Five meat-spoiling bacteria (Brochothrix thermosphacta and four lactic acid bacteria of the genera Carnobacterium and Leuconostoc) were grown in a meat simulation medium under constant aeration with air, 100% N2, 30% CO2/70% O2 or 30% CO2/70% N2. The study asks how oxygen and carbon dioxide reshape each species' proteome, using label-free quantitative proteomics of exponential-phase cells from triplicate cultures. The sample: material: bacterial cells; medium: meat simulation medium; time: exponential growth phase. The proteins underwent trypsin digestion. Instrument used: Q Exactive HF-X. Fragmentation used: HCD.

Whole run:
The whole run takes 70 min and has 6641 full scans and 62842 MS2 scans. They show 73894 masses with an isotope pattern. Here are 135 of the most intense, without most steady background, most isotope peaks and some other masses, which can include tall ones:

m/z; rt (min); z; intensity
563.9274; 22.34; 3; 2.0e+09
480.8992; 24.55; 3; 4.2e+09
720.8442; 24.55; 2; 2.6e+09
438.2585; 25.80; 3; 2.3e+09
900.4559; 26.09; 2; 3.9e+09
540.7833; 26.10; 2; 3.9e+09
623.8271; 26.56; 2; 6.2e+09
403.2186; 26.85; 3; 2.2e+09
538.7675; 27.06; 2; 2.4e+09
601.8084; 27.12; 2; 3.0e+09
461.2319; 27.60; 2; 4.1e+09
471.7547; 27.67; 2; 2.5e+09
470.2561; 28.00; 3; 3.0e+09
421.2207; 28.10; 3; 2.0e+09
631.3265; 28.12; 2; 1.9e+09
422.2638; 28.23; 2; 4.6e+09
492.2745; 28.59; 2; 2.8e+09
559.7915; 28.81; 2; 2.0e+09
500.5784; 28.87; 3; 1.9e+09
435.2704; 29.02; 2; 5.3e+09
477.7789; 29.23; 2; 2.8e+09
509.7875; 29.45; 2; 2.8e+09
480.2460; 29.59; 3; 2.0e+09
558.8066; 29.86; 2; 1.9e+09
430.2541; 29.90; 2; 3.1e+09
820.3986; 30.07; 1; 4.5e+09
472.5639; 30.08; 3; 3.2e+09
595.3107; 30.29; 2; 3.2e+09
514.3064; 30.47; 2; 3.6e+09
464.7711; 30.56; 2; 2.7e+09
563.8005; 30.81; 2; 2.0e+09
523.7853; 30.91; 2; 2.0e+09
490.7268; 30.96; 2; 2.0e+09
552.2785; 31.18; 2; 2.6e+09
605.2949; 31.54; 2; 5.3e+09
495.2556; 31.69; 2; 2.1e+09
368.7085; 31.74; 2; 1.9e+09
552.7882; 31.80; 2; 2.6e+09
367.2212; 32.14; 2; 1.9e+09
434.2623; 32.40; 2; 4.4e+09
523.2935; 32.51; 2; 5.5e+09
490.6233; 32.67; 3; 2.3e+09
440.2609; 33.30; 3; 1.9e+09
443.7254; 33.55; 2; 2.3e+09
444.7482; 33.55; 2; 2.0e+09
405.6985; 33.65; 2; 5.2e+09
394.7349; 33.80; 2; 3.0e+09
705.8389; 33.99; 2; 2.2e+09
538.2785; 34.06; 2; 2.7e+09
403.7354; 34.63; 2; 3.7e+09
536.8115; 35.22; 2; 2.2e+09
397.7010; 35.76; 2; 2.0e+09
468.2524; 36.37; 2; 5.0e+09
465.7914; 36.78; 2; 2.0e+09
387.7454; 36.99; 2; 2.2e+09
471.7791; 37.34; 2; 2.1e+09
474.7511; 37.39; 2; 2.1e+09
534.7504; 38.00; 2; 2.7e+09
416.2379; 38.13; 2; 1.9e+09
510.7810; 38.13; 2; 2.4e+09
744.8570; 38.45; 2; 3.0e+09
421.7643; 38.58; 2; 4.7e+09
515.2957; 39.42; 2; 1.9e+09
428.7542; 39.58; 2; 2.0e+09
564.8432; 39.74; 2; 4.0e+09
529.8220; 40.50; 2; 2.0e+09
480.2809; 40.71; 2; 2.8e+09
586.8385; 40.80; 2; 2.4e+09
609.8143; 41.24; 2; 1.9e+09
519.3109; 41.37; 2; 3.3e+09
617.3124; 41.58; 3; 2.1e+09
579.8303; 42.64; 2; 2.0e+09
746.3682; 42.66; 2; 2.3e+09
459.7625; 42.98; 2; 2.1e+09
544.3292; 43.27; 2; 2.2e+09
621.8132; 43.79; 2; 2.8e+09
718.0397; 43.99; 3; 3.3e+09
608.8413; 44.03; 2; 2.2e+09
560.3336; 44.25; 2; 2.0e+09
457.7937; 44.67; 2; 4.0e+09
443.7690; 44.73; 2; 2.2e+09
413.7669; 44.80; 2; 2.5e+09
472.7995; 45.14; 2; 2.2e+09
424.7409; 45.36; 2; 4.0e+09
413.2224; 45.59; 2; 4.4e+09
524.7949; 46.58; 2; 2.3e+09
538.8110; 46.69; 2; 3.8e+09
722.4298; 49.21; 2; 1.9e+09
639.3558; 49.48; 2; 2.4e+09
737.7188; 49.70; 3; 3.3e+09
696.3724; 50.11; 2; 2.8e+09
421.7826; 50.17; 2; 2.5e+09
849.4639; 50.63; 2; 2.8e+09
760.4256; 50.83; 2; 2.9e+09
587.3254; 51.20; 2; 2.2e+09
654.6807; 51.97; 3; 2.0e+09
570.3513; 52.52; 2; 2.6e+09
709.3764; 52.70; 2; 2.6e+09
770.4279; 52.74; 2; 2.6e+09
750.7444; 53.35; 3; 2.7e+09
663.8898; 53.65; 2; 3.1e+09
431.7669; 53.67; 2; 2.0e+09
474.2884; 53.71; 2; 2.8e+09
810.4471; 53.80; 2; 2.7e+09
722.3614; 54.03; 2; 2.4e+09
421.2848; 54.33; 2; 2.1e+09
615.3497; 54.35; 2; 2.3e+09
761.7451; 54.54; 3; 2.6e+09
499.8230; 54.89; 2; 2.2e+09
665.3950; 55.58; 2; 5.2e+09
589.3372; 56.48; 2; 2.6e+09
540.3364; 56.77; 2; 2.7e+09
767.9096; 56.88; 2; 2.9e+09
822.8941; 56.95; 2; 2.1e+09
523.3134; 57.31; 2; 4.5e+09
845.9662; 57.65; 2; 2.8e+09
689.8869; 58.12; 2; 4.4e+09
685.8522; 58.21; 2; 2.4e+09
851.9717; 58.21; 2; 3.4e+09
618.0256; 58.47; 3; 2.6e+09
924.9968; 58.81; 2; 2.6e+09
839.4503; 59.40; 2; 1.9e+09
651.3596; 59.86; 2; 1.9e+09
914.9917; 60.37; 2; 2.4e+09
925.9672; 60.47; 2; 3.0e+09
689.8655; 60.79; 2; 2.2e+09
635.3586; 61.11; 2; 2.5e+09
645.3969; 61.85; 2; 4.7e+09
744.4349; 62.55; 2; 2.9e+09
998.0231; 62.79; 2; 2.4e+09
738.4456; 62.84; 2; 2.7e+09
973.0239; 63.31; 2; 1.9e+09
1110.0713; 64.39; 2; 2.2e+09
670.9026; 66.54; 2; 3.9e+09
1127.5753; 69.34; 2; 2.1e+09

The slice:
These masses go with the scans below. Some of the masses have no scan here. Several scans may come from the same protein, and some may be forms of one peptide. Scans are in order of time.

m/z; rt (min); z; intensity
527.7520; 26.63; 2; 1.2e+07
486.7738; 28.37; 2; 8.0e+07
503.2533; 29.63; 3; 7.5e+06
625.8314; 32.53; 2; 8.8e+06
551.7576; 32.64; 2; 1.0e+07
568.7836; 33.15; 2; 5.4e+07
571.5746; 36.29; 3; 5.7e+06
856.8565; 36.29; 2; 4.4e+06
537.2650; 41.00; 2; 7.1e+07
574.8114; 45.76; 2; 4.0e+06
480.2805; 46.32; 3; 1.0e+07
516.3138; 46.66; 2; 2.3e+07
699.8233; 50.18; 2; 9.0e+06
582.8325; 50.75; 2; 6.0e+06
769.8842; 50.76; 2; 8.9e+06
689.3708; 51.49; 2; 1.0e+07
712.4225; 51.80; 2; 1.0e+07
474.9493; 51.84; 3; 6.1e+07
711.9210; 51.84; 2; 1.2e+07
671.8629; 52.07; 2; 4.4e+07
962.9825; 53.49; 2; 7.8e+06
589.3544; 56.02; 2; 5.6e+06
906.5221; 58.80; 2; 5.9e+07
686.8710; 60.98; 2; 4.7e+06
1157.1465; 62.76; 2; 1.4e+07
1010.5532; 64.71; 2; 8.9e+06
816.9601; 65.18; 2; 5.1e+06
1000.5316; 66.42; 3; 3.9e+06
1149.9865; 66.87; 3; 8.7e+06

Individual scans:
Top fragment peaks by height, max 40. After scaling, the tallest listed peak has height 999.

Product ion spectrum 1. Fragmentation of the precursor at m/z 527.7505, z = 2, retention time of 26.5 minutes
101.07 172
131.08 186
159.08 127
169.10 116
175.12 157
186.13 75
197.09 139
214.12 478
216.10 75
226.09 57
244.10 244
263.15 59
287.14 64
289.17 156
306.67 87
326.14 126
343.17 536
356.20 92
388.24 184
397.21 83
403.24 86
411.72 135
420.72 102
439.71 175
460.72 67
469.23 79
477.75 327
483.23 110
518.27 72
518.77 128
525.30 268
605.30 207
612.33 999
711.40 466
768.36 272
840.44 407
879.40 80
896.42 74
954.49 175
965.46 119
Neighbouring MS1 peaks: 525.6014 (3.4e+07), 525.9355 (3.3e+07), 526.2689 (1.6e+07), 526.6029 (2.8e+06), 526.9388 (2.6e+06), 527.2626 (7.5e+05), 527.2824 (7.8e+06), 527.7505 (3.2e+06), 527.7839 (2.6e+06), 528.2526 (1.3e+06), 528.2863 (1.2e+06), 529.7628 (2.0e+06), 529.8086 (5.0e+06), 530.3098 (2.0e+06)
Top hit: SAQYSDVER (very strong, 99%)
From: histidine kinase (RAK27_17470, A0AAW9JY17)
Peak assignments: 768.36 -> y6 | 605.30 -> y5 | 131.08 -> a2 | 439.71 -> y7-H2O++ | 101.07 -> immonium Q | 175.12 -> y1 | 159.08 -> b2 | 403.24 -> y3 | 879.40 -> y7-NH3 | 896.42 -> y7 | 518.27 -> y4 | 287.14 -> b3

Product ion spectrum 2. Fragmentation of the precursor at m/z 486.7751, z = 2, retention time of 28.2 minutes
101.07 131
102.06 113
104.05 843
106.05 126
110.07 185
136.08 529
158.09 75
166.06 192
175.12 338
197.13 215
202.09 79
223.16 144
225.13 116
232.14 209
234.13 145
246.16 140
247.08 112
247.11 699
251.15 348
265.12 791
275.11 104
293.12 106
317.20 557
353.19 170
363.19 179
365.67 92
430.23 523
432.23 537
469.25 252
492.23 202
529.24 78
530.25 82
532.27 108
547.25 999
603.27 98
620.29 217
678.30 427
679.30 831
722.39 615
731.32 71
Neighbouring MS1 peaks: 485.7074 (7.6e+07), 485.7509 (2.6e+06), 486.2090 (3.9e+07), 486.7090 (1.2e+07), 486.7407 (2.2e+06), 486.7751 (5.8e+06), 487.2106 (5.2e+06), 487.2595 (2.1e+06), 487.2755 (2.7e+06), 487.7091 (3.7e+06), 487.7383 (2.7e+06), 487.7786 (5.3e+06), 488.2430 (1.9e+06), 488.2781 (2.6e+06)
Top hit: LHGEVVYR (strong, 90%)
From: Uncharacterized protein (RAK27_07450, A0AAW9JSA0)
Peak assignments: 722.39 -> y6 | 136.08 -> immonium Y | 430.23 -> y7++ | 251.15 -> b2 | 175.12 -> y1 | 110.07 -> immonium H | 353.19 -> y6-NH3++ | 223.16 -> a2 | 158.09 -> y1-NH3

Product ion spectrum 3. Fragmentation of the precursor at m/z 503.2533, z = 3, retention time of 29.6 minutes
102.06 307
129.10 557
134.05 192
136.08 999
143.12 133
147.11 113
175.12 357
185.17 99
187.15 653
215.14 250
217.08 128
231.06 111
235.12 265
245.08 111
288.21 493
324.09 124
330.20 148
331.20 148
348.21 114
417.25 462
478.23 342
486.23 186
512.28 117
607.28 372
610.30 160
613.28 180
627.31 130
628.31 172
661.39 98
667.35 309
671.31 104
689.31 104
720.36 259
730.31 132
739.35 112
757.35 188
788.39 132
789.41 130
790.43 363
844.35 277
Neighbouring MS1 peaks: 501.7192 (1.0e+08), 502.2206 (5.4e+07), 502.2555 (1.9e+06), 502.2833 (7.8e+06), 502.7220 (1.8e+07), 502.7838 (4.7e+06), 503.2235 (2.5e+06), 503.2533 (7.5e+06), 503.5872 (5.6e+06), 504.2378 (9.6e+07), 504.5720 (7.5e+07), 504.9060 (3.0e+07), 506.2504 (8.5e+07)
Top hit: NEKDTTVLESTDR (strong, 90%)
From: Oxygen-insensitive NADPH nitroreductase (nfsA, A0AAW9JWX4)
Peak assignments: 607.28 -> y5 | 175.12 -> y1 | 478.23 -> y4 | 102.06 -> immonium E | 720.36 -> y6 | 788.39 -> b7 | 671.31 -> b6-H2O
Likely co-fragmented peptide: AKGNDEDNYSELR/3 at m/z 504.24, with 288.21 -> y2 | 417.25 -> y3 | 667.35 -> y5 | 730.31 -> b7 | 844.35 -> b8

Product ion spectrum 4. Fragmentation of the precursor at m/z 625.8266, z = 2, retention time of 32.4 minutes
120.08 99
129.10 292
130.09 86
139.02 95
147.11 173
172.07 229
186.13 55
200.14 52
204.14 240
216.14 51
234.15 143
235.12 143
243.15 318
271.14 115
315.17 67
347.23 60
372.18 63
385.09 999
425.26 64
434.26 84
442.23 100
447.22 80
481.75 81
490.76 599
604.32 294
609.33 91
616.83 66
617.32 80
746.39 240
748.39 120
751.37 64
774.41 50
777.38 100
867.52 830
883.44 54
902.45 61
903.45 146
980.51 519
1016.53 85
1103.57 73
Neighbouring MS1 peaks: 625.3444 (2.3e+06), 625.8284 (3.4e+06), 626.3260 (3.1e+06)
Top hit: FNQIAQSSEVK (strong, 90%)
From: histidine kinase (RAK27_17470, A0AAW9JY17)
Peak assignments: 147.11 -> y1 | 748.39 -> y7 | 120.08 -> immonium F | 130.09 -> y1-NH3 | 617.32 -> precursor-NH3++ | 1103.57 -> y10 | 616.83 -> precursor-H2O++

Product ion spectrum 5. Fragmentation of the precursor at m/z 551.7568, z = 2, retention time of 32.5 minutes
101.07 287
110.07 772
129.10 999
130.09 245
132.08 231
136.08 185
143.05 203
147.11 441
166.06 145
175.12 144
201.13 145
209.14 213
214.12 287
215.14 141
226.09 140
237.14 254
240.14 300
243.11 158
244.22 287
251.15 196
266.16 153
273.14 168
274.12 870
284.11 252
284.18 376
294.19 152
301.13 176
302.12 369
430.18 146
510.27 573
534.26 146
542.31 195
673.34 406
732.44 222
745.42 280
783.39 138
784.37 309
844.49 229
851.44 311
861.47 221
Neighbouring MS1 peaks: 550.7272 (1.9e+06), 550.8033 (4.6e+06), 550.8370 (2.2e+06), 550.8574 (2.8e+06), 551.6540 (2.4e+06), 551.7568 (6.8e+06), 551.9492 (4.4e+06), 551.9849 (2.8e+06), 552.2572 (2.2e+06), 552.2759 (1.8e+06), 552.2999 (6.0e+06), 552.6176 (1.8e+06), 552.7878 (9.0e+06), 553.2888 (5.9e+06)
Top hit: DWQYPEHK (strong, 90%)
From: Phage protein (RAK27_17330, A0AAW9K755)
Peak assignments: 129.10 -> y1-H2O | 274.12 -> a2 | 110.07 -> immonium H | 510.27 -> y4 | 147.11 -> y1 | 673.34 -> y5 | 284.18 -> y2 | 302.12 -> b2 | 784.37 -> y6-NH3 | 101.07 -> immonium Q | 284.11 -> b2-H2O | 130.09 -> y1-NH3 | 136.08 -> immonium Y | 266.16 -> y2-H2O | 430.18 -> b3 | 783.39 -> y6-H2O

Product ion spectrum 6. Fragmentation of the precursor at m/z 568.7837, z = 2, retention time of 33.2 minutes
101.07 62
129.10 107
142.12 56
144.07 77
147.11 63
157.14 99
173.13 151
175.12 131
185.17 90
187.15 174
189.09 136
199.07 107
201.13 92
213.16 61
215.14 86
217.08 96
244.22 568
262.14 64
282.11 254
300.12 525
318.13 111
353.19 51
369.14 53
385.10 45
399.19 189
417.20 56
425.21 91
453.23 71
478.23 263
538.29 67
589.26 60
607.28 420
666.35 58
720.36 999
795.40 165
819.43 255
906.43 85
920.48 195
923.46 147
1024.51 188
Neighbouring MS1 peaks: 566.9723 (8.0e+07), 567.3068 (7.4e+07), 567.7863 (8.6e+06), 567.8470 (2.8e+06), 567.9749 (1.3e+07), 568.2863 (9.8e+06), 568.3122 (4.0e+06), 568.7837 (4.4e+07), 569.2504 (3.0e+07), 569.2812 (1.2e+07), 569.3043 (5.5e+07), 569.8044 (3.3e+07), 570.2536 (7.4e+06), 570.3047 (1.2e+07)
Compared with scan 3, the neutral mass is about 371.19 Da lighter. Recurring here: that scan's y1, y4, y5 and y6. Shifted by that mass: scan 3's b7 to 417.20 (b4 here).
Top hit: DTTVLESTDR (very strong, 99%)
From: Oxygen-insensitive NADPH nitroreductase (nfsA, A0AAW9JWX4)
Peak assignments: 720.36 -> y6 | 300.12 -> b3-H2O | 607.28 -> y5 | 478.23 -> y4 | 819.43 -> y7 | 920.48 -> y8 | 399.19 -> b4-H2O | 173.13 -> internal TV-CO | 189.09 -> a2 | 175.12 -> y1 | 318.13 -> b3 | 199.07 -> b2-H2O | 217.08 -> b2 | 201.13 -> internal TV | 185.17 -> internal VL-CO | 213.16 -> internal VL | 589.26 -> y5-H2O | 417.20 -> b4
Likely co-fragmented peptide: ITQEQLYDK/2 at m/z 569.30, with 147.11 -> y1 | 215.14 -> b2 | 262.14 -> y2 | 425.21 -> y3 | 538.29 -> y4 | 666.35 -> y5 | 795.40 -> y6 | 923.46 -> y7 | 1024.51 -> y8

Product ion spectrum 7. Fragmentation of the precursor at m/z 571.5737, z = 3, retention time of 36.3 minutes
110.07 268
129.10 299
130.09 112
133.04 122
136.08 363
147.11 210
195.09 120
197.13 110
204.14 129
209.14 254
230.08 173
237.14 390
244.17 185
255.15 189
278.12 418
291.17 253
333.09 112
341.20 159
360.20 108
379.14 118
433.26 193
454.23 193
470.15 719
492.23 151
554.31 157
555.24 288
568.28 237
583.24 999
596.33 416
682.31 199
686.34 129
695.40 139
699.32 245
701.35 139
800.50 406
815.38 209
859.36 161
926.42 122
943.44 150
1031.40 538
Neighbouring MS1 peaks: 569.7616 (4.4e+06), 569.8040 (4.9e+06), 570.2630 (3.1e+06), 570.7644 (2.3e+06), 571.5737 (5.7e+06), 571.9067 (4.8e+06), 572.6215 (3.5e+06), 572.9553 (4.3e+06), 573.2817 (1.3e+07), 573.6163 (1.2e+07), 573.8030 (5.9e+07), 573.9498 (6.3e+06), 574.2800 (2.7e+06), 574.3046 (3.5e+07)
Top hit: HGDC(cam)IVGDC(cam)MNYSGK (very strong, 99%)
From: Phage protein (RAK27_17330, A0AAW9K755)
Peak assignments: 583.24 -> b5 | 470.15 -> b4 | 1031.40 -> y9 | 136.08 -> immonium Y | 129.10 -> y1-H2O | 555.24 -> a5 | 110.07 -> immonium H | 291.17 -> y3 | 699.32 -> y6 | 568.28 -> y5 | 147.11 -> y1 | 682.31 -> b6 | 454.23 -> y4 | 859.36 -> y7 | 204.14 -> y2 | 133.04 -> immonium C(cam) | 195.09 -> b2 | 130.09 -> y1-NH3 | 333.09 -> internal GDC(cam)

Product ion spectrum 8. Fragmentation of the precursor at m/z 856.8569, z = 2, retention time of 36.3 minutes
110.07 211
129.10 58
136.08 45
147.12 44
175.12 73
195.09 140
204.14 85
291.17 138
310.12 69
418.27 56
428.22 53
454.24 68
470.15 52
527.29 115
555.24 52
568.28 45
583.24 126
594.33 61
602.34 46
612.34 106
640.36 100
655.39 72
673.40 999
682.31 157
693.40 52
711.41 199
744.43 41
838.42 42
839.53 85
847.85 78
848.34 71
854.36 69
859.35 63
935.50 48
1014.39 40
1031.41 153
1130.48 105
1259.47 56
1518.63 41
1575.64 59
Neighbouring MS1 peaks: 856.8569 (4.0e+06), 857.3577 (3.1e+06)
Same neutral mass as scan 7, at another charge and at about the same time. Recurring here: scan 7's b6, y1, y2, y3, y4, y5, y7 and y9.
Top hit: HGDC(cam)IVGDC(cam)MNYSGK (very strong, 99%)
From: Phage protein (RAK27_17330, A0AAW9K755)
Peak assignments: 110.07 -> immonium H | 682.31 -> b6 | 1031.41 -> y9 | 195.09 -> b2 | 291.17 -> y3 | 583.24 -> b5 | 1130.48 -> y10 | 204.14 -> y2 | 847.85 -> precursor-H2O++ | 848.34 -> precursor-NH3++ | 310.12 -> b3 | 854.36 -> b8 | 454.24 -> y4 | 859.35 -> y7 | 1575.64 -> y14 | 129.10 -> y1-H2O | 1259.47 -> b11 | 555.24 -> a5 | 470.15 -> b4 | 136.08 -> immonium Y | 568.28 -> y5 | 147.12 -> y1 | 1518.63 -> y13 | 1014.39 -> b9

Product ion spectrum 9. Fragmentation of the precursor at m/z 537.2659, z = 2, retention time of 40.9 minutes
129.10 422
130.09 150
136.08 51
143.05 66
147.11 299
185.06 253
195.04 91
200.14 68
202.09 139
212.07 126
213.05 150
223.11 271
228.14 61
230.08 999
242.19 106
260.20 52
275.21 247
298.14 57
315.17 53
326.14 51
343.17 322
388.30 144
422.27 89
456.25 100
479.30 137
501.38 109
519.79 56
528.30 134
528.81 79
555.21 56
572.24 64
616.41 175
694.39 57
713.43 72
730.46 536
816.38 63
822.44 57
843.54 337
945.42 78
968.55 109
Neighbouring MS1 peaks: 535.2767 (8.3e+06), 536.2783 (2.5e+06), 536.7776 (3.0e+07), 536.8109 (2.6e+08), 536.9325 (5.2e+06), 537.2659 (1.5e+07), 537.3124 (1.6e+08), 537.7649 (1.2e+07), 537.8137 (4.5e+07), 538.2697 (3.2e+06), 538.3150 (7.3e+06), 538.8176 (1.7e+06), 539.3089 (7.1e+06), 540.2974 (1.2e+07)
Top hit: no confident match

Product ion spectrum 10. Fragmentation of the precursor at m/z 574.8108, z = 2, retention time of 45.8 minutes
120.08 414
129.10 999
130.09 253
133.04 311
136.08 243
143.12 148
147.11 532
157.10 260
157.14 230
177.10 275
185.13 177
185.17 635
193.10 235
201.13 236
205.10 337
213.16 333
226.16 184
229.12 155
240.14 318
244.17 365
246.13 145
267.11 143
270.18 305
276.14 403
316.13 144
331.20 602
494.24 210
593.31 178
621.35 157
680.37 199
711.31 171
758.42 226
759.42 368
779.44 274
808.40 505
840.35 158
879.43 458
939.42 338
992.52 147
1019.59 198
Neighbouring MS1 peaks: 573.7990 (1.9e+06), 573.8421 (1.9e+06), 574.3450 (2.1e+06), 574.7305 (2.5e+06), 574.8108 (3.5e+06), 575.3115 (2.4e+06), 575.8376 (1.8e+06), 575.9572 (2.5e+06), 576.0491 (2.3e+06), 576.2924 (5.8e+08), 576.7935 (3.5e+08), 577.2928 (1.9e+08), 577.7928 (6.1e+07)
Top hit: GVLASVQDMTK (very strong, 99%)
From: histidine kinase (RAK27_17470, A0AAW9JY17)
Peak assignments: 129.10 -> a2 | 147.11 -> y1 | 808.40 -> y7 | 879.43 -> y8 | 270.18 -> b3 | 157.10 -> b2 | 130.09 -> y1-NH3 | 494.24 -> y4 | 992.52 -> y9

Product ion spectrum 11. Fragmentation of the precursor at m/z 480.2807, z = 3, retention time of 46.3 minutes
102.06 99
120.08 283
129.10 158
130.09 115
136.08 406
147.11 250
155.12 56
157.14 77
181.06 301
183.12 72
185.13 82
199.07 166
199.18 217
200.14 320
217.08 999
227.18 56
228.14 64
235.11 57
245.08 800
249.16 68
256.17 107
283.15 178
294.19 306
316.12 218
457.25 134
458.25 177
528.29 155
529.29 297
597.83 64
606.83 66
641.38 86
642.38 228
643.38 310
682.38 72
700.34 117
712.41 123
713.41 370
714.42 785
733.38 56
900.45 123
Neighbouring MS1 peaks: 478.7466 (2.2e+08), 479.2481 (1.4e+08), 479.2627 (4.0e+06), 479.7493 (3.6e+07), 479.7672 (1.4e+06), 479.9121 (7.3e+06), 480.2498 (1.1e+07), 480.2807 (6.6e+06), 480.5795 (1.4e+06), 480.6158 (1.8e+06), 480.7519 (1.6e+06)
Top hit: LLEM(ox)IHAQNLLK (weak, 60%)
From: Oxygen-insensitive NADPH nitroreductase (nfsA, A0AAW9JWX4), if the peptide is right
Peak assignments: 147.11 -> y1 | 199.18 -> a2 | 130.09 -> y1-NH3 | 606.83 -> y10++ | 597.83 -> y10-H2O++ | 227.18 -> b2

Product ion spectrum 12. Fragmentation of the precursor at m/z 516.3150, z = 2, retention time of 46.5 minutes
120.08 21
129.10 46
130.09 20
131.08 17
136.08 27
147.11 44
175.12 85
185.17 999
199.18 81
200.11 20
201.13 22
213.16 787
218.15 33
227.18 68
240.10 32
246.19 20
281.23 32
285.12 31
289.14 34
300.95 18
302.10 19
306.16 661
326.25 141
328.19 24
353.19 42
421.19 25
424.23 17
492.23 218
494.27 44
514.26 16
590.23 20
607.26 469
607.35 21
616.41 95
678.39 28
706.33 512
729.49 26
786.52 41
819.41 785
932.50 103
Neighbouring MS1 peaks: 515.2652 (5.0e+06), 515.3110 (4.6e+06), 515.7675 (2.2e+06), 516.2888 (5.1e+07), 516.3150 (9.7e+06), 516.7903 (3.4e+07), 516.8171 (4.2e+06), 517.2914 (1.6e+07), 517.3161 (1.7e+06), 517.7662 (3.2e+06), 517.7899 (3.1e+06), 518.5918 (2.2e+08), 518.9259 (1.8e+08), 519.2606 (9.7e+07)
Top hit: SGTGIGLSIVK (strong, 90%)
From: histidine kinase (RAK27_17470, A0AAW9JY17)
Peak assignments: 616.41 -> y6 | 129.10 -> y1-H2O | 147.11 -> y1 | 786.52 -> y8 | 285.12 -> b4-H2O | 729.49 -> y7 | 246.19 -> y2 | 130.09 -> y1-NH3
Likely co-fragmented peptide: VLLVDADMR/2 at m/z 516.29, with 175.12 -> y1 | 213.16 -> b2 | 306.16 -> y2 | 326.25 -> b3 | 421.19 -> y3 | 492.23 -> y4 | 607.26 -> y5 | 706.33 -> y6 | 819.41 -> y7 | 932.50 -> y8

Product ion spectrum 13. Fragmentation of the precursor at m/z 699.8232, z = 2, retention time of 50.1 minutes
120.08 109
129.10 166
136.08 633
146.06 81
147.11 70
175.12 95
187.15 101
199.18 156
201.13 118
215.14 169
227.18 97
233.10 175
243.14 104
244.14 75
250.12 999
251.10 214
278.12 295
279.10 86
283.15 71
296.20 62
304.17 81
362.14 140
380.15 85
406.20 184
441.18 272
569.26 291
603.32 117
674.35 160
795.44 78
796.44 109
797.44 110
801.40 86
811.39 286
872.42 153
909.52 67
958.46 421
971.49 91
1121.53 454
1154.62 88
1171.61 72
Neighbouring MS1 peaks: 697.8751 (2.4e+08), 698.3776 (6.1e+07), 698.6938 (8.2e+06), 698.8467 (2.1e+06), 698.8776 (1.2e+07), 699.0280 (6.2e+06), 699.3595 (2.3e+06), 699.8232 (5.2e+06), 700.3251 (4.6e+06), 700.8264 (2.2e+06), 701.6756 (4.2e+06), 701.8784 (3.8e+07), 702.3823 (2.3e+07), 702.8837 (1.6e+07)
Top hit: NYYFLEYGSDK (very strong, 99%)
From: Phage protein (RAK27_17330, A0AAW9K755)
Peak assignments: 250.12 -> a2 | 136.08 -> immonium Y | 1121.53 -> y9 | 958.46 -> y8 | 278.12 -> b2 | 569.26 -> y5 | 811.39 -> y7 | 441.18 -> b3 | 406.20 -> y4 | 215.14 -> internal LE-CO | 129.10 -> y1-H2O | 120.08 -> immonium F | 243.14 -> internal LE | 147.11 -> y1

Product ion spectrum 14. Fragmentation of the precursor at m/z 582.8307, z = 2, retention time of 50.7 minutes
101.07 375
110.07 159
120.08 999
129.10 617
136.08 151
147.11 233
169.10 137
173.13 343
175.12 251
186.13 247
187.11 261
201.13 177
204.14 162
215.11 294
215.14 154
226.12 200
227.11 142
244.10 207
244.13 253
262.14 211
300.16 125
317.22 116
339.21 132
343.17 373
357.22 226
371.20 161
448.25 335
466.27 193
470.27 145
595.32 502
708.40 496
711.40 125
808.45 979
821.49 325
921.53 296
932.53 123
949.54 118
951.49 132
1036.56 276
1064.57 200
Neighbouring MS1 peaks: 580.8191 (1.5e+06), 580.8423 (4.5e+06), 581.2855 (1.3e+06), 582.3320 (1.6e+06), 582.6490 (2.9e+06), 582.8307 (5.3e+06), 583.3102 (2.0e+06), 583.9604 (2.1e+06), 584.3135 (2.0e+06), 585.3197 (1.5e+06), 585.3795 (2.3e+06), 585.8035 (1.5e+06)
Top hit: KDLPFIFER (very strong, 99%)
From: histidine kinase (RAK27_17470, A0AAW9JY17)
Peak assignments: 120.08 -> immonium F | 808.45 -> y6 | 921.53 -> y7 | 1036.56 -> y8 | 244.13 -> b2 | 175.12 -> y1 | 357.22 -> b3 | 226.12 -> b2-H2O | 227.11 -> b2-NH3 | 339.21 -> b3-H2O | 711.40 -> y5

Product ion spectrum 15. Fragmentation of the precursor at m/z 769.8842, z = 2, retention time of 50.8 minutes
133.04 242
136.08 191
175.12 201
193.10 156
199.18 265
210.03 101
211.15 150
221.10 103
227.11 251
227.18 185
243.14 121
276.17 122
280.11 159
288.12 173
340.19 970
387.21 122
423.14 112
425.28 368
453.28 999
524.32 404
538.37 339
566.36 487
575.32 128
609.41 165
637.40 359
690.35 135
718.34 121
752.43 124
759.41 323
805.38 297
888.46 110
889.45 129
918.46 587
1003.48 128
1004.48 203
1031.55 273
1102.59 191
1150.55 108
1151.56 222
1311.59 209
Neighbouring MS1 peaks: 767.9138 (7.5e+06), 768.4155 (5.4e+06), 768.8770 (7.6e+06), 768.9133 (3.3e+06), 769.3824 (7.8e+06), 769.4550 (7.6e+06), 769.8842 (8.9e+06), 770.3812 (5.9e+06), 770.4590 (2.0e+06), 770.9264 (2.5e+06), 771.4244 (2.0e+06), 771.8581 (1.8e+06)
Top hit: GYSEAILDDVAETR (very strong, 99%)
From: histidine kinase (RAK27_17470, A0AAW9JY17)
Peak assignments: 918.46 -> y8 | 805.38 -> y7 | 1031.55 -> y9 | 175.12 -> y1 | 136.08 -> immonium Y | 1102.59 -> y10 | 288.12 -> internal SEA | 193.10 -> a2 | 690.35 -> y6 | 575.32 -> y5 | 276.17 -> y2 | 221.10 -> b2

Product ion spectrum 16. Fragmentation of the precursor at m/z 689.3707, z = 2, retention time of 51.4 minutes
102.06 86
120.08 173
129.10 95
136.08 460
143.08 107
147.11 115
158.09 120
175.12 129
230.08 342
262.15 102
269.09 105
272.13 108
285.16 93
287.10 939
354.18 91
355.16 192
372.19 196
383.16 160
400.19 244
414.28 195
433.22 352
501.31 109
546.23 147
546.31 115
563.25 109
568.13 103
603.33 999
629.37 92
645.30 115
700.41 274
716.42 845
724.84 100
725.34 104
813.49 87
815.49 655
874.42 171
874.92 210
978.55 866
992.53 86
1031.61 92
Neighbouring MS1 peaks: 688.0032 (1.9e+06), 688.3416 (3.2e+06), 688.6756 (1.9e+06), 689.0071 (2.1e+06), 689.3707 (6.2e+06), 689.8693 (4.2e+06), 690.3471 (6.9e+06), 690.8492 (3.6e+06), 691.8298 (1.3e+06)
Top hit: DNGLYVIGIGNSR (very strong, 99%)
From: NADP-dependent oxidoreductase (RAK27_14300, A0AAW9JYY9)
Peak assignments: 603.33 -> y6 | 287.10 -> b3 | 978.55 -> y9 | 716.42 -> y7 | 815.49 -> y8 | 136.08 -> immonium Y | 433.22 -> y4 | 230.08 -> b2 | 400.19 -> b4 | 372.19 -> a4 | 383.16 -> b4-NH3 | 546.23 -> b5-NH3 | 175.12 -> y1 | 158.09 -> y1-NH3 | 645.30 -> b6-NH3 | 546.31 -> y5 | 563.25 -> b5 | 269.09 -> b3-H2O | 262.15 -> y2 | 285.16 -> internal NGL

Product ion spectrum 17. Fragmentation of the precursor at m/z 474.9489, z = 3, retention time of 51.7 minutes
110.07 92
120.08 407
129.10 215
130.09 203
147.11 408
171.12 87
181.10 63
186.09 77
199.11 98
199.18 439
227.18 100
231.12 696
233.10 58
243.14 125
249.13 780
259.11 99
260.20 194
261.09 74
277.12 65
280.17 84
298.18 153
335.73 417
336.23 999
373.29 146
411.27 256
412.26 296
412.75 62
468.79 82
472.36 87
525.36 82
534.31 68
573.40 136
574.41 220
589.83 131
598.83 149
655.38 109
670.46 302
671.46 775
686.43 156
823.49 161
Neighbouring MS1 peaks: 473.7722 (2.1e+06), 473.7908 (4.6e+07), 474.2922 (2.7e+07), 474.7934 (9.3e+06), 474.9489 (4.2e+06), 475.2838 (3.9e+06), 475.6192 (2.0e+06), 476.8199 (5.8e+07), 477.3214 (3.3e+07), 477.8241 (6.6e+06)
Top hit: LLEMIHAQNLLK (very strong, 99%)
From: Oxygen-insensitive NADPH nitroreductase (nfsA, A0AAW9JWX4)
Peak assignments: 199.18 -> a2 | 147.11 -> y1 | 129.10 -> y1-H2O | 130.09 -> y1-NH3 | 260.20 -> y2 | 823.49 -> y7 | 686.43 -> y6 | 598.83 -> y10++ | 373.29 -> y3 | 589.83 -> y10-H2O++ | 655.38 -> y11++ | 227.18 -> b2 | 110.07 -> immonium H | 468.79 -> y8++ | 534.31 -> y9++

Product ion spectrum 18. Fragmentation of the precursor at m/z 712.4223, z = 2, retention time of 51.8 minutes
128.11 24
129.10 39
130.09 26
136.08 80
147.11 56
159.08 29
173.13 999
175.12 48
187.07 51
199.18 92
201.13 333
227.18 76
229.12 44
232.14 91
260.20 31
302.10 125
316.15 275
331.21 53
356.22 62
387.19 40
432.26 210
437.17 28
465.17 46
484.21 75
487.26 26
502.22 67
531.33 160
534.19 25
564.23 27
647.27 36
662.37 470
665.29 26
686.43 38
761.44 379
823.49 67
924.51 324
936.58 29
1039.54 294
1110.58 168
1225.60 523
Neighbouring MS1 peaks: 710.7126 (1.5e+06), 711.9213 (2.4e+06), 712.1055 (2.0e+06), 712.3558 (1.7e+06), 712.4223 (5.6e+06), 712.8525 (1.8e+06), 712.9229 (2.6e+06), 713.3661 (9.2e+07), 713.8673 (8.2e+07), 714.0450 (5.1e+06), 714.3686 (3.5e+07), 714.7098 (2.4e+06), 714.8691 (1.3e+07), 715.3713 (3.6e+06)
Top hit: LLEMIHAQNLLK isolated at M+1 (strong, 90%)
From: Oxygen-insensitive NADPH nitroreductase (nfsA, A0AAW9JWX4)
Peak assignments: 199.18 -> a2 | 227.18 -> b2 | 823.49 -> y7 | 356.22 -> b3 | 147.11 -> y1 | 129.10 -> y1-H2O | 686.43 -> y6 | 260.20 -> y2 | 936.58 -> y8 | 130.09 -> y1-NH3 | 487.26 -> b4

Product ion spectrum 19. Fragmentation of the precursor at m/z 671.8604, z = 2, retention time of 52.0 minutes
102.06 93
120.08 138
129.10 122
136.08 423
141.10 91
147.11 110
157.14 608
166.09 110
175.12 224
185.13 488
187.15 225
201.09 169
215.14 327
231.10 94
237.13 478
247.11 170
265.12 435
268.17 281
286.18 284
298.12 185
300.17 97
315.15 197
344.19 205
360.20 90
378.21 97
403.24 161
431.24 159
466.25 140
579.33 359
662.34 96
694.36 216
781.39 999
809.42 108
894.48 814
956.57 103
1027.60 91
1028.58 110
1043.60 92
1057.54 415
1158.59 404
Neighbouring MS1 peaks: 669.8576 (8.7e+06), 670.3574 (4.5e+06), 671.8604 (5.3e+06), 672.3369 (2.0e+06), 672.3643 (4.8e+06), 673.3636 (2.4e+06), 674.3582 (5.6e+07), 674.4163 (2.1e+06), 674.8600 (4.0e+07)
Top hit: ALTYLSDLYQR (very strong, 99%)
From: NADP-dependent oxidoreductase (RAK27_14300, A0AAW9JYY9)
Peak assignments: 781.39 -> y6 | 894.48 -> y7 | 157.14 -> a2 | 185.13 -> b2 | 237.13 -> internal TY-CO | 265.12 -> internal TY | 136.08 -> immonium Y | 1057.54 -> y8 | 1158.59 -> y9 | 579.33 -> y4 | 215.14 -> internal LT | 286.18 -> b3 | 268.17 -> b3-H2O | 187.15 -> internal LT-CO | 175.12 -> y1 | 694.36 -> y5 | 247.11 -> internal TY-H2O | 431.24 -> b4-H2O | 466.25 -> y3 | 378.21 -> internal LTY | 360.20 -> internal LTY-H2O

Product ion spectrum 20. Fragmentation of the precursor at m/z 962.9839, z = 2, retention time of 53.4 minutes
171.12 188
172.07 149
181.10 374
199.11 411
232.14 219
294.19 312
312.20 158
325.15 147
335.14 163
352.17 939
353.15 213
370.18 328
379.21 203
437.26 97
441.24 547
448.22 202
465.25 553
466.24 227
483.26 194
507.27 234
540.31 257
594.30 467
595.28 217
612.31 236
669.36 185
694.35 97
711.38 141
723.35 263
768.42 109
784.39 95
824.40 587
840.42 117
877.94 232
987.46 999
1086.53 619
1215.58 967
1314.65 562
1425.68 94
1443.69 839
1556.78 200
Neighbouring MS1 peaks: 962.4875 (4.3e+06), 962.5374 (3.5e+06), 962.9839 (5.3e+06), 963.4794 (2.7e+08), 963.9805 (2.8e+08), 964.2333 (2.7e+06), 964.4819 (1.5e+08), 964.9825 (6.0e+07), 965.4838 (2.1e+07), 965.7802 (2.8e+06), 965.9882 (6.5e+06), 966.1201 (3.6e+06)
Top hit: DGGYYLSLTAVPEAQPDK isolated at M+1 (weak, 50%) / EIDMSTKYDPTAVELGR (very weak, 5%)
The evidence is split between these peptides.
From: NADP-dependent oxidoreductase (RAK27_14300, A0AAW9JYY9), if the peptide is right
Peak assignments, assuming the first: 784.39 -> y7

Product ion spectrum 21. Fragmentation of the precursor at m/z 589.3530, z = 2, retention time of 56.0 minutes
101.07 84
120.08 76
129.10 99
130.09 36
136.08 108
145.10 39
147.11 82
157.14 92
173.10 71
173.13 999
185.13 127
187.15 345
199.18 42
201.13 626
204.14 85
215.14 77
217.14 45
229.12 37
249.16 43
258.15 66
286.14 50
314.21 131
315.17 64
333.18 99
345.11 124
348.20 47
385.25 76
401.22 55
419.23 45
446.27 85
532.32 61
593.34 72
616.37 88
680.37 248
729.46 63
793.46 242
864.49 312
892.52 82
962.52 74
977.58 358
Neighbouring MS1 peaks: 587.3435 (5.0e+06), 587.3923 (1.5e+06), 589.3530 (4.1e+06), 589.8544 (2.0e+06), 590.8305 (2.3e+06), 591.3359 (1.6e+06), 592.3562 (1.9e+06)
Top hit: TVIAISFIEGK (very strong, 99%)
From: Phage protein (RAK27_17330, A0AAW9K755)
Peak assignments: 173.13 -> a2 | 201.13 -> b2 | 977.58 -> y9 | 864.49 -> y8 | 680.37 -> y6 | 793.46 -> y7 | 314.21 -> b3 | 185.13 -> internal IA | 333.18 -> y3 | 129.10 -> y1-H2O | 157.14 -> internal IA-CO | 204.14 -> y2 | 446.27 -> y4 | 147.11 -> y1 | 385.25 -> b4 | 120.08 -> immonium F | 593.34 -> y5 | 315.17 -> y3-H2O | 348.20 -> internal ISF | 419.23 -> internal AISF | 130.09 -> y1-NH3

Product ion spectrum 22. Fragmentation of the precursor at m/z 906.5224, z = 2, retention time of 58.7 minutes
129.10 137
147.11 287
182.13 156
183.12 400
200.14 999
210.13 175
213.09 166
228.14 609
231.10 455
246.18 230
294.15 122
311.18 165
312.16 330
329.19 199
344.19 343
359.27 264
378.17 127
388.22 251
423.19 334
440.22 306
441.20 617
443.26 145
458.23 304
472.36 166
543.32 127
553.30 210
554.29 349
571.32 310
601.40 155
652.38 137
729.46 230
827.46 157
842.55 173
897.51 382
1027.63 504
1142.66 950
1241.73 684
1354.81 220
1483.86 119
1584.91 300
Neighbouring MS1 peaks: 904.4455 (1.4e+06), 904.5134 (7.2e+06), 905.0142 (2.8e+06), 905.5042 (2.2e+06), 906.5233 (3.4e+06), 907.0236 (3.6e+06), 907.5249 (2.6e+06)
Top hit: QVTELVDGQIQELLVK (very strong, 99%)
From: Uncharacterized protein (RAK27_07450, A0AAW9JSA0)
Peak assignments: 200.14 -> a2 | 1142.66 -> y10 | 1241.73 -> y11 | 441.20 -> b4-NH3 | 228.14 -> b2 | 1027.63 -> y9 | 231.10 -> internal TE | 897.51 -> precursor-H2O++ | 554.29 -> b5-NH3 | 344.19 -> internal TEL | 312.16 -> b3-NH3 | 571.32 -> b5 | 440.22 -> b4-H2O | 458.23 -> b4 | 1584.91 -> y14 | 147.11 -> y1 | 359.27 -> y3 | 246.18 -> y2 | 729.46 -> y6 | 1354.81 -> y12 | 553.30 -> b5-H2O | 329.19 -> b3 | 210.13 -> b2-H2O | 842.55 -> y7 | 472.36 -> y4 | 213.09 -> internal TE-H2O | 311.18 -> b3-H2O | 601.40 -> y5 | 443.26 -> internal VTEL | 129.10 -> y1-H2O | 652.38 -> b6-H2O | 543.32 -> a5 | 1483.86 -> y13

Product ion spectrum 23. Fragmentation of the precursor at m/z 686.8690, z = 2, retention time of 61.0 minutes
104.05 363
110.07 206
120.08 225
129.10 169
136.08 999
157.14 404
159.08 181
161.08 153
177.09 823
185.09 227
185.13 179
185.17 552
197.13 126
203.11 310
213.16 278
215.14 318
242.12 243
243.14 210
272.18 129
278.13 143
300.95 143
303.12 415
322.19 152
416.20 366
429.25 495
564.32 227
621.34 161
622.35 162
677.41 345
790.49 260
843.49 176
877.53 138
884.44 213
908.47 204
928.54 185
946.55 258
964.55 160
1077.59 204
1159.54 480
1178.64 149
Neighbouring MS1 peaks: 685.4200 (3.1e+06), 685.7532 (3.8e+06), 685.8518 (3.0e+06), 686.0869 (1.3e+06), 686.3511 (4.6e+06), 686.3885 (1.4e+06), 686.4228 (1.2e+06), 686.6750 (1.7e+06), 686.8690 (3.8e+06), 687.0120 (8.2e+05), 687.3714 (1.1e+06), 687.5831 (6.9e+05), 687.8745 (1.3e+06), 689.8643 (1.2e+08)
Top hit: ELLAHILSSMTTG (very strong, 99%)
From: histidine kinase (RAK27_17470, A0AAW9JY17)
Peak assignments: 177.09 -> y2 | 104.05 -> immonium M | 677.41 -> b6 | 215.14 -> a2 | 790.49 -> b7 | 946.55 -> b9-H2O | 564.32 -> b5 | 243.14 -> b2 | 110.07 -> immonium H | 1077.59 -> b10-H2O | 159.08 -> y2-H2O | 622.35 -> y12++ | 964.55 -> b9 | 322.19 -> internal LAH | 1178.64 -> b11-H2O | 877.53 -> b8

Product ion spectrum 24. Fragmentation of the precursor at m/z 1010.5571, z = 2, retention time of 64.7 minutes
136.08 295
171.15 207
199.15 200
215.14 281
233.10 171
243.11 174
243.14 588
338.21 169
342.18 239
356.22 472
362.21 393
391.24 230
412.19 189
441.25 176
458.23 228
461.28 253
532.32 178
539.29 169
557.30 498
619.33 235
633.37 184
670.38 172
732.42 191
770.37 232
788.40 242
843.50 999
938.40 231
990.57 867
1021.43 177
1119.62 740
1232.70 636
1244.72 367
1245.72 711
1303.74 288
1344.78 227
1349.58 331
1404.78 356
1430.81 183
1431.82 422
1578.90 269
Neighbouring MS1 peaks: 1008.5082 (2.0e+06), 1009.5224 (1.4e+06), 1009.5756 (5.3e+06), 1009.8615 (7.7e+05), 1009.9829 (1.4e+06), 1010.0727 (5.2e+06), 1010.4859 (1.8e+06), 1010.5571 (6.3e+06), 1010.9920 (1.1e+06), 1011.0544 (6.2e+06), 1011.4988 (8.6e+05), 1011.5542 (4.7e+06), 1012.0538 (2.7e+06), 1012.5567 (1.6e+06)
Top hit: EIIMETALEFPLTAVGASK (strong, 90%)
From: NADP-dependent oxidoreductase (RAK27_14300, A0AAW9JYY9)
Peak assignments: 843.50 -> y9 | 990.57 -> y10 | 1119.62 -> y11 | 1232.70 -> y12 | 243.14 -> b2 | 356.22 -> b3 | 362.21 -> y4 | 1404.78 -> y14 | 1303.74 -> y13 | 215.14 -> a2 | 461.28 -> y5 | 788.40 -> b7 | 633.37 -> y7 | 532.32 -> y6 | 338.21 -> b3-H2O

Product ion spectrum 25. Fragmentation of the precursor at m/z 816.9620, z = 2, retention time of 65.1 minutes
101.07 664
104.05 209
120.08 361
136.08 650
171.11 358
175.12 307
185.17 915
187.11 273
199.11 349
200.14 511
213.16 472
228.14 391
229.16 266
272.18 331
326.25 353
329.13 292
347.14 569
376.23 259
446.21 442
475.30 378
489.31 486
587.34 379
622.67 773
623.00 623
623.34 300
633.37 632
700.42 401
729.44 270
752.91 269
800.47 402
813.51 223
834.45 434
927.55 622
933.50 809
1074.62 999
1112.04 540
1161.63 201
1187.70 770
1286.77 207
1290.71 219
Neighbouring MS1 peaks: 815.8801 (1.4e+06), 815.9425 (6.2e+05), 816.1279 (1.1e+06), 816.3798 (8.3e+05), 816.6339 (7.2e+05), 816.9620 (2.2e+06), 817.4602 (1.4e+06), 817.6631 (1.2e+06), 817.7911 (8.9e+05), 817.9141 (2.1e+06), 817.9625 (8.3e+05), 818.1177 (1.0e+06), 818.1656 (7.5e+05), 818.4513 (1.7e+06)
Top hit: MSQVLFNLINNAIR (very strong, 99%)
From: histidine kinase (RAK27_17470, A0AAW9JY17)
Peak assignments: 1074.62 -> y9 | 933.50 -> b8 | 1187.70 -> y10 | 101.07 -> immonium Q | 927.55 -> y8 | 347.14 -> b3 | 446.21 -> b4 | 700.42 -> y6 | 587.34 -> y5 | 120.08 -> immonium F | 175.12 -> y1 | 329.13 -> b3-H2O | 813.51 -> y7 | 104.05 -> immonium M | 1286.77 -> y11

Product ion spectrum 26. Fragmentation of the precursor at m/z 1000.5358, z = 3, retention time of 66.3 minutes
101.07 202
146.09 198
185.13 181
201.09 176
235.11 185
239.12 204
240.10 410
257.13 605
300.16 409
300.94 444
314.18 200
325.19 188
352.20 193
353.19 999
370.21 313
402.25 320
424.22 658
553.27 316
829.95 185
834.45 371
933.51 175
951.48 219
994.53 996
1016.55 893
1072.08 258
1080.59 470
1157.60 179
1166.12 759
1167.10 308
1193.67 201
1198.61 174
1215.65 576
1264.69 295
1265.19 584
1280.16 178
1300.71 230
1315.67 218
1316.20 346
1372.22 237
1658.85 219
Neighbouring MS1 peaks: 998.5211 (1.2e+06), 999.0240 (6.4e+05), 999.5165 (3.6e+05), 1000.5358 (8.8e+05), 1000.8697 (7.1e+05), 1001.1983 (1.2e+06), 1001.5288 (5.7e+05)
Top hit: QQLAEVGNQPYIAEAGHLFVFVADLNR (strong, 90%)
From: Oxygen-insensitive NADPH nitroreductase (nfsA, A0AAW9JWX4)
Peak assignments: 353.19 -> b3-NH3 | 994.53 -> precursor-H2O+++ | 1016.55 -> y18++ | 1166.12 -> y21++ | 424.22 -> b4-NH3 | 257.13 -> b2 | 1215.65 -> y22++ | 1080.59 -> y9 | 240.10 -> b2-NH3 | 834.45 -> y7 | 402.25 -> y3 | 553.27 -> b5-NH3 | 370.21 -> b3 | 1072.08 -> y19-NH3++ | 1372.22 -> y25++ | 951.48 -> b18-H2O++ | 1658.85 -> y15 | 1315.67 -> y24++ | 239.12 -> b2-H2O | 101.07 -> a1 | 1193.67 -> y10 | 314.18 -> internal LAE | 352.20 -> b3-H2O | 829.95 -> y15++ | 185.13 -> internal LA | 1157.60 -> y21-NH3++ | 1280.16 -> y23++ | 201.09 -> internal AE | 933.51 -> y8

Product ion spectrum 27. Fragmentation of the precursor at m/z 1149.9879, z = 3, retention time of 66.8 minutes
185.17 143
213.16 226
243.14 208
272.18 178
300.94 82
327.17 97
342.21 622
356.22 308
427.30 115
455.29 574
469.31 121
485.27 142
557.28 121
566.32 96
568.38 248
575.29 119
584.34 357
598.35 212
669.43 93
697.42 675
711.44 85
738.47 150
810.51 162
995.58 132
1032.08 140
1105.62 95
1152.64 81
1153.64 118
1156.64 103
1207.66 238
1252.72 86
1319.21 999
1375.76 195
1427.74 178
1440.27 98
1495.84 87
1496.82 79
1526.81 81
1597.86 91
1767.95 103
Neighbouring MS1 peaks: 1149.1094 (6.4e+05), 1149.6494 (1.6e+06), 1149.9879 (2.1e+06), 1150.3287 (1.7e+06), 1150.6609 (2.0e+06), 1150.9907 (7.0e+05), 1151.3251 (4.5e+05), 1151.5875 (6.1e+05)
Top hit: VIEILELPTQTFPVVGLAVGYPDQEPQLKPR isolated at M+1 (very strong, 99%)
From: Oxygen-insensitive NADPH nitroreductase (nfsA, A0AAW9JWX4)
Peak assignments: 1319.21 -> y24++ | 697.42 -> b6 | 342.21 -> b3 | 455.29 -> b4 | 356.22 -> internal IEI | 568.38 -> b5 | 1207.66 -> y10 | 213.16 -> b2 | 243.14 -> internal IE | 1375.76 -> y25++ | 272.18 -> y2 | 1427.74 -> y12 | 810.51 -> b7 | 738.47 -> y6 | 185.17 -> a2 | 485.27 -> internal EILE | 1032.08 -> y19++ | 995.58 -> y8 | 469.31 -> internal IEIL | 575.29 -> internal PTQTF | 427.30 -> a4 | 1767.95 -> y16 | 1440.27 -> y26++ | 327.17 -> internal PTQ | 1105.62 -> y20++ | 669.43 -> a6 | 1597.86 -> y14 | 1526.81 -> y13 | 1496.82 -> y27++

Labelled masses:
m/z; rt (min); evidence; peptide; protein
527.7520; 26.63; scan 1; SAQYSDVER; histidine kinase (A0AAW9JY17)
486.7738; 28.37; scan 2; LHGEVVYR; Uncharacterized protein (A0AAW9JSA0)
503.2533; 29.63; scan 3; NEKDTTVLESTDR; nfsA
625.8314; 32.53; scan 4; FNQIAQSSEVK; histidine kinase (A0AAW9JY17)
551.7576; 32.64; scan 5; DWQYPEHK; Phage protein (A0AAW9K755)
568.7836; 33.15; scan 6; DTTVLESTDR; nfsA
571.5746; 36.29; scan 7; HGDC(cam)IVGDC(cam)MNYSGK; Phage protein (A0AAW9K755)
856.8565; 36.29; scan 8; HGDC(cam)IVGDC(cam)MNYSGK; Phage protein (A0AAW9K755)
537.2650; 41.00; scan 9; unassigned; -
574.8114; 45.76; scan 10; GVLASVQDMTK; histidine kinase (A0AAW9JY17)
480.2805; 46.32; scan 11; LLEM(ox)IHAQNLLK (uncertain); nfsA, if the peptide is right
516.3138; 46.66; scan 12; SGTGIGLSIVK; histidine kinase (A0AAW9JY17)
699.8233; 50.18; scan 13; NYYFLEYGSDK; Phage protein (A0AAW9K755)
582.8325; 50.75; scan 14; KDLPFIFER; histidine kinase (A0AAW9JY17)
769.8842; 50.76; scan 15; GYSEAILDDVAETR; histidine kinase (A0AAW9JY17)
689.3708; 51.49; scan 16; DNGLYVIGIGNSR; NADP-dependent oxidoreductase (A0AAW9JYY9)
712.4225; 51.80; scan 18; LLEMIHAQNLLK isolated at M+1; nfsA
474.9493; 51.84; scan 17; LLEMIHAQNLLK; nfsA
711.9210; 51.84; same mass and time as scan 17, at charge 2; LLEMIHAQNLLK; nfsA
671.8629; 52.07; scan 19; ALTYLSDLYQR; NADP-dependent oxidoreductase (A0AAW9JYY9)
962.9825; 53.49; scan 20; DGGYYLSLTAVPEAQPDK isolated at M+1 (uncertain); NADP-dependent oxidoreductase (A0AAW9JYY9), if the peptide is right
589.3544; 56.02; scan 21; TVIAISFIEGK; Phage protein (A0AAW9K755)
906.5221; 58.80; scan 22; QVTELVDGQIQELLVK; Uncharacterized protein (A0AAW9JSA0)
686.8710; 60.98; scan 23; ELLAHILSSMTTG; histidine kinase (A0AAW9JY17)
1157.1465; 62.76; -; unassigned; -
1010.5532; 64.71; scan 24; EIIMETALEFPLTAVGASK; NADP-dependent oxidoreductase (A0AAW9JYY9)
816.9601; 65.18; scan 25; MSQVLFNLINNAIR; histidine kinase (A0AAW9JY17)
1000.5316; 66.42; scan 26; QQLAEVGNQPYIAEAGHLFVFVADLNR; nfsA
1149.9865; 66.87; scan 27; VIEILELPTQTFPVVGLAVGYPDQEPQLKPR isolated at M+1; nfsA

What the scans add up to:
- Scans 1, 4, 10, 12, 14, 15, 23 and 25: 8 peptides of histidine kinase (RAK27_17470, A0AAW9JY17). These scans cover residues 252-264, 291-299, 346-356, 384-397, 452-462, 481-494, 533-541 and 557-567 of its 600 residues.
- Scans 2 and 22: 2 peptides of Uncharacterized protein (RAK27_07450, A0AAW9JSA0). These scans cover residues 9-24 and 50-57 of its 66 residues.
- Scans 3, 6, 17, 18, 26 and 27: 5 peptides of Oxygen-insensitive NADPH nitroreductase (nfsA, A0AAW9JWX4). These scans cover residues 58-84, 92-104, 143-173 and 236-247 of its 248 residues. Scan 11 may belong here too.
- Scans 5, 7, 8, 13 and 21: 4 peptides of Phage protein (RAK27_17330, A0AAW9K755). These scans cover residues 3-13, 33-47, 62-69 and 73-83 of its 114 residues.
- Scans 16, 19 and 24: 3 peptides of NADP-dependent oxidoreductase (RAK27_14300, A0AAW9JYY9). These scans cover residues 165-177, 263-273 and 275-293 of its 314 residues. Scan 20 may belong here too.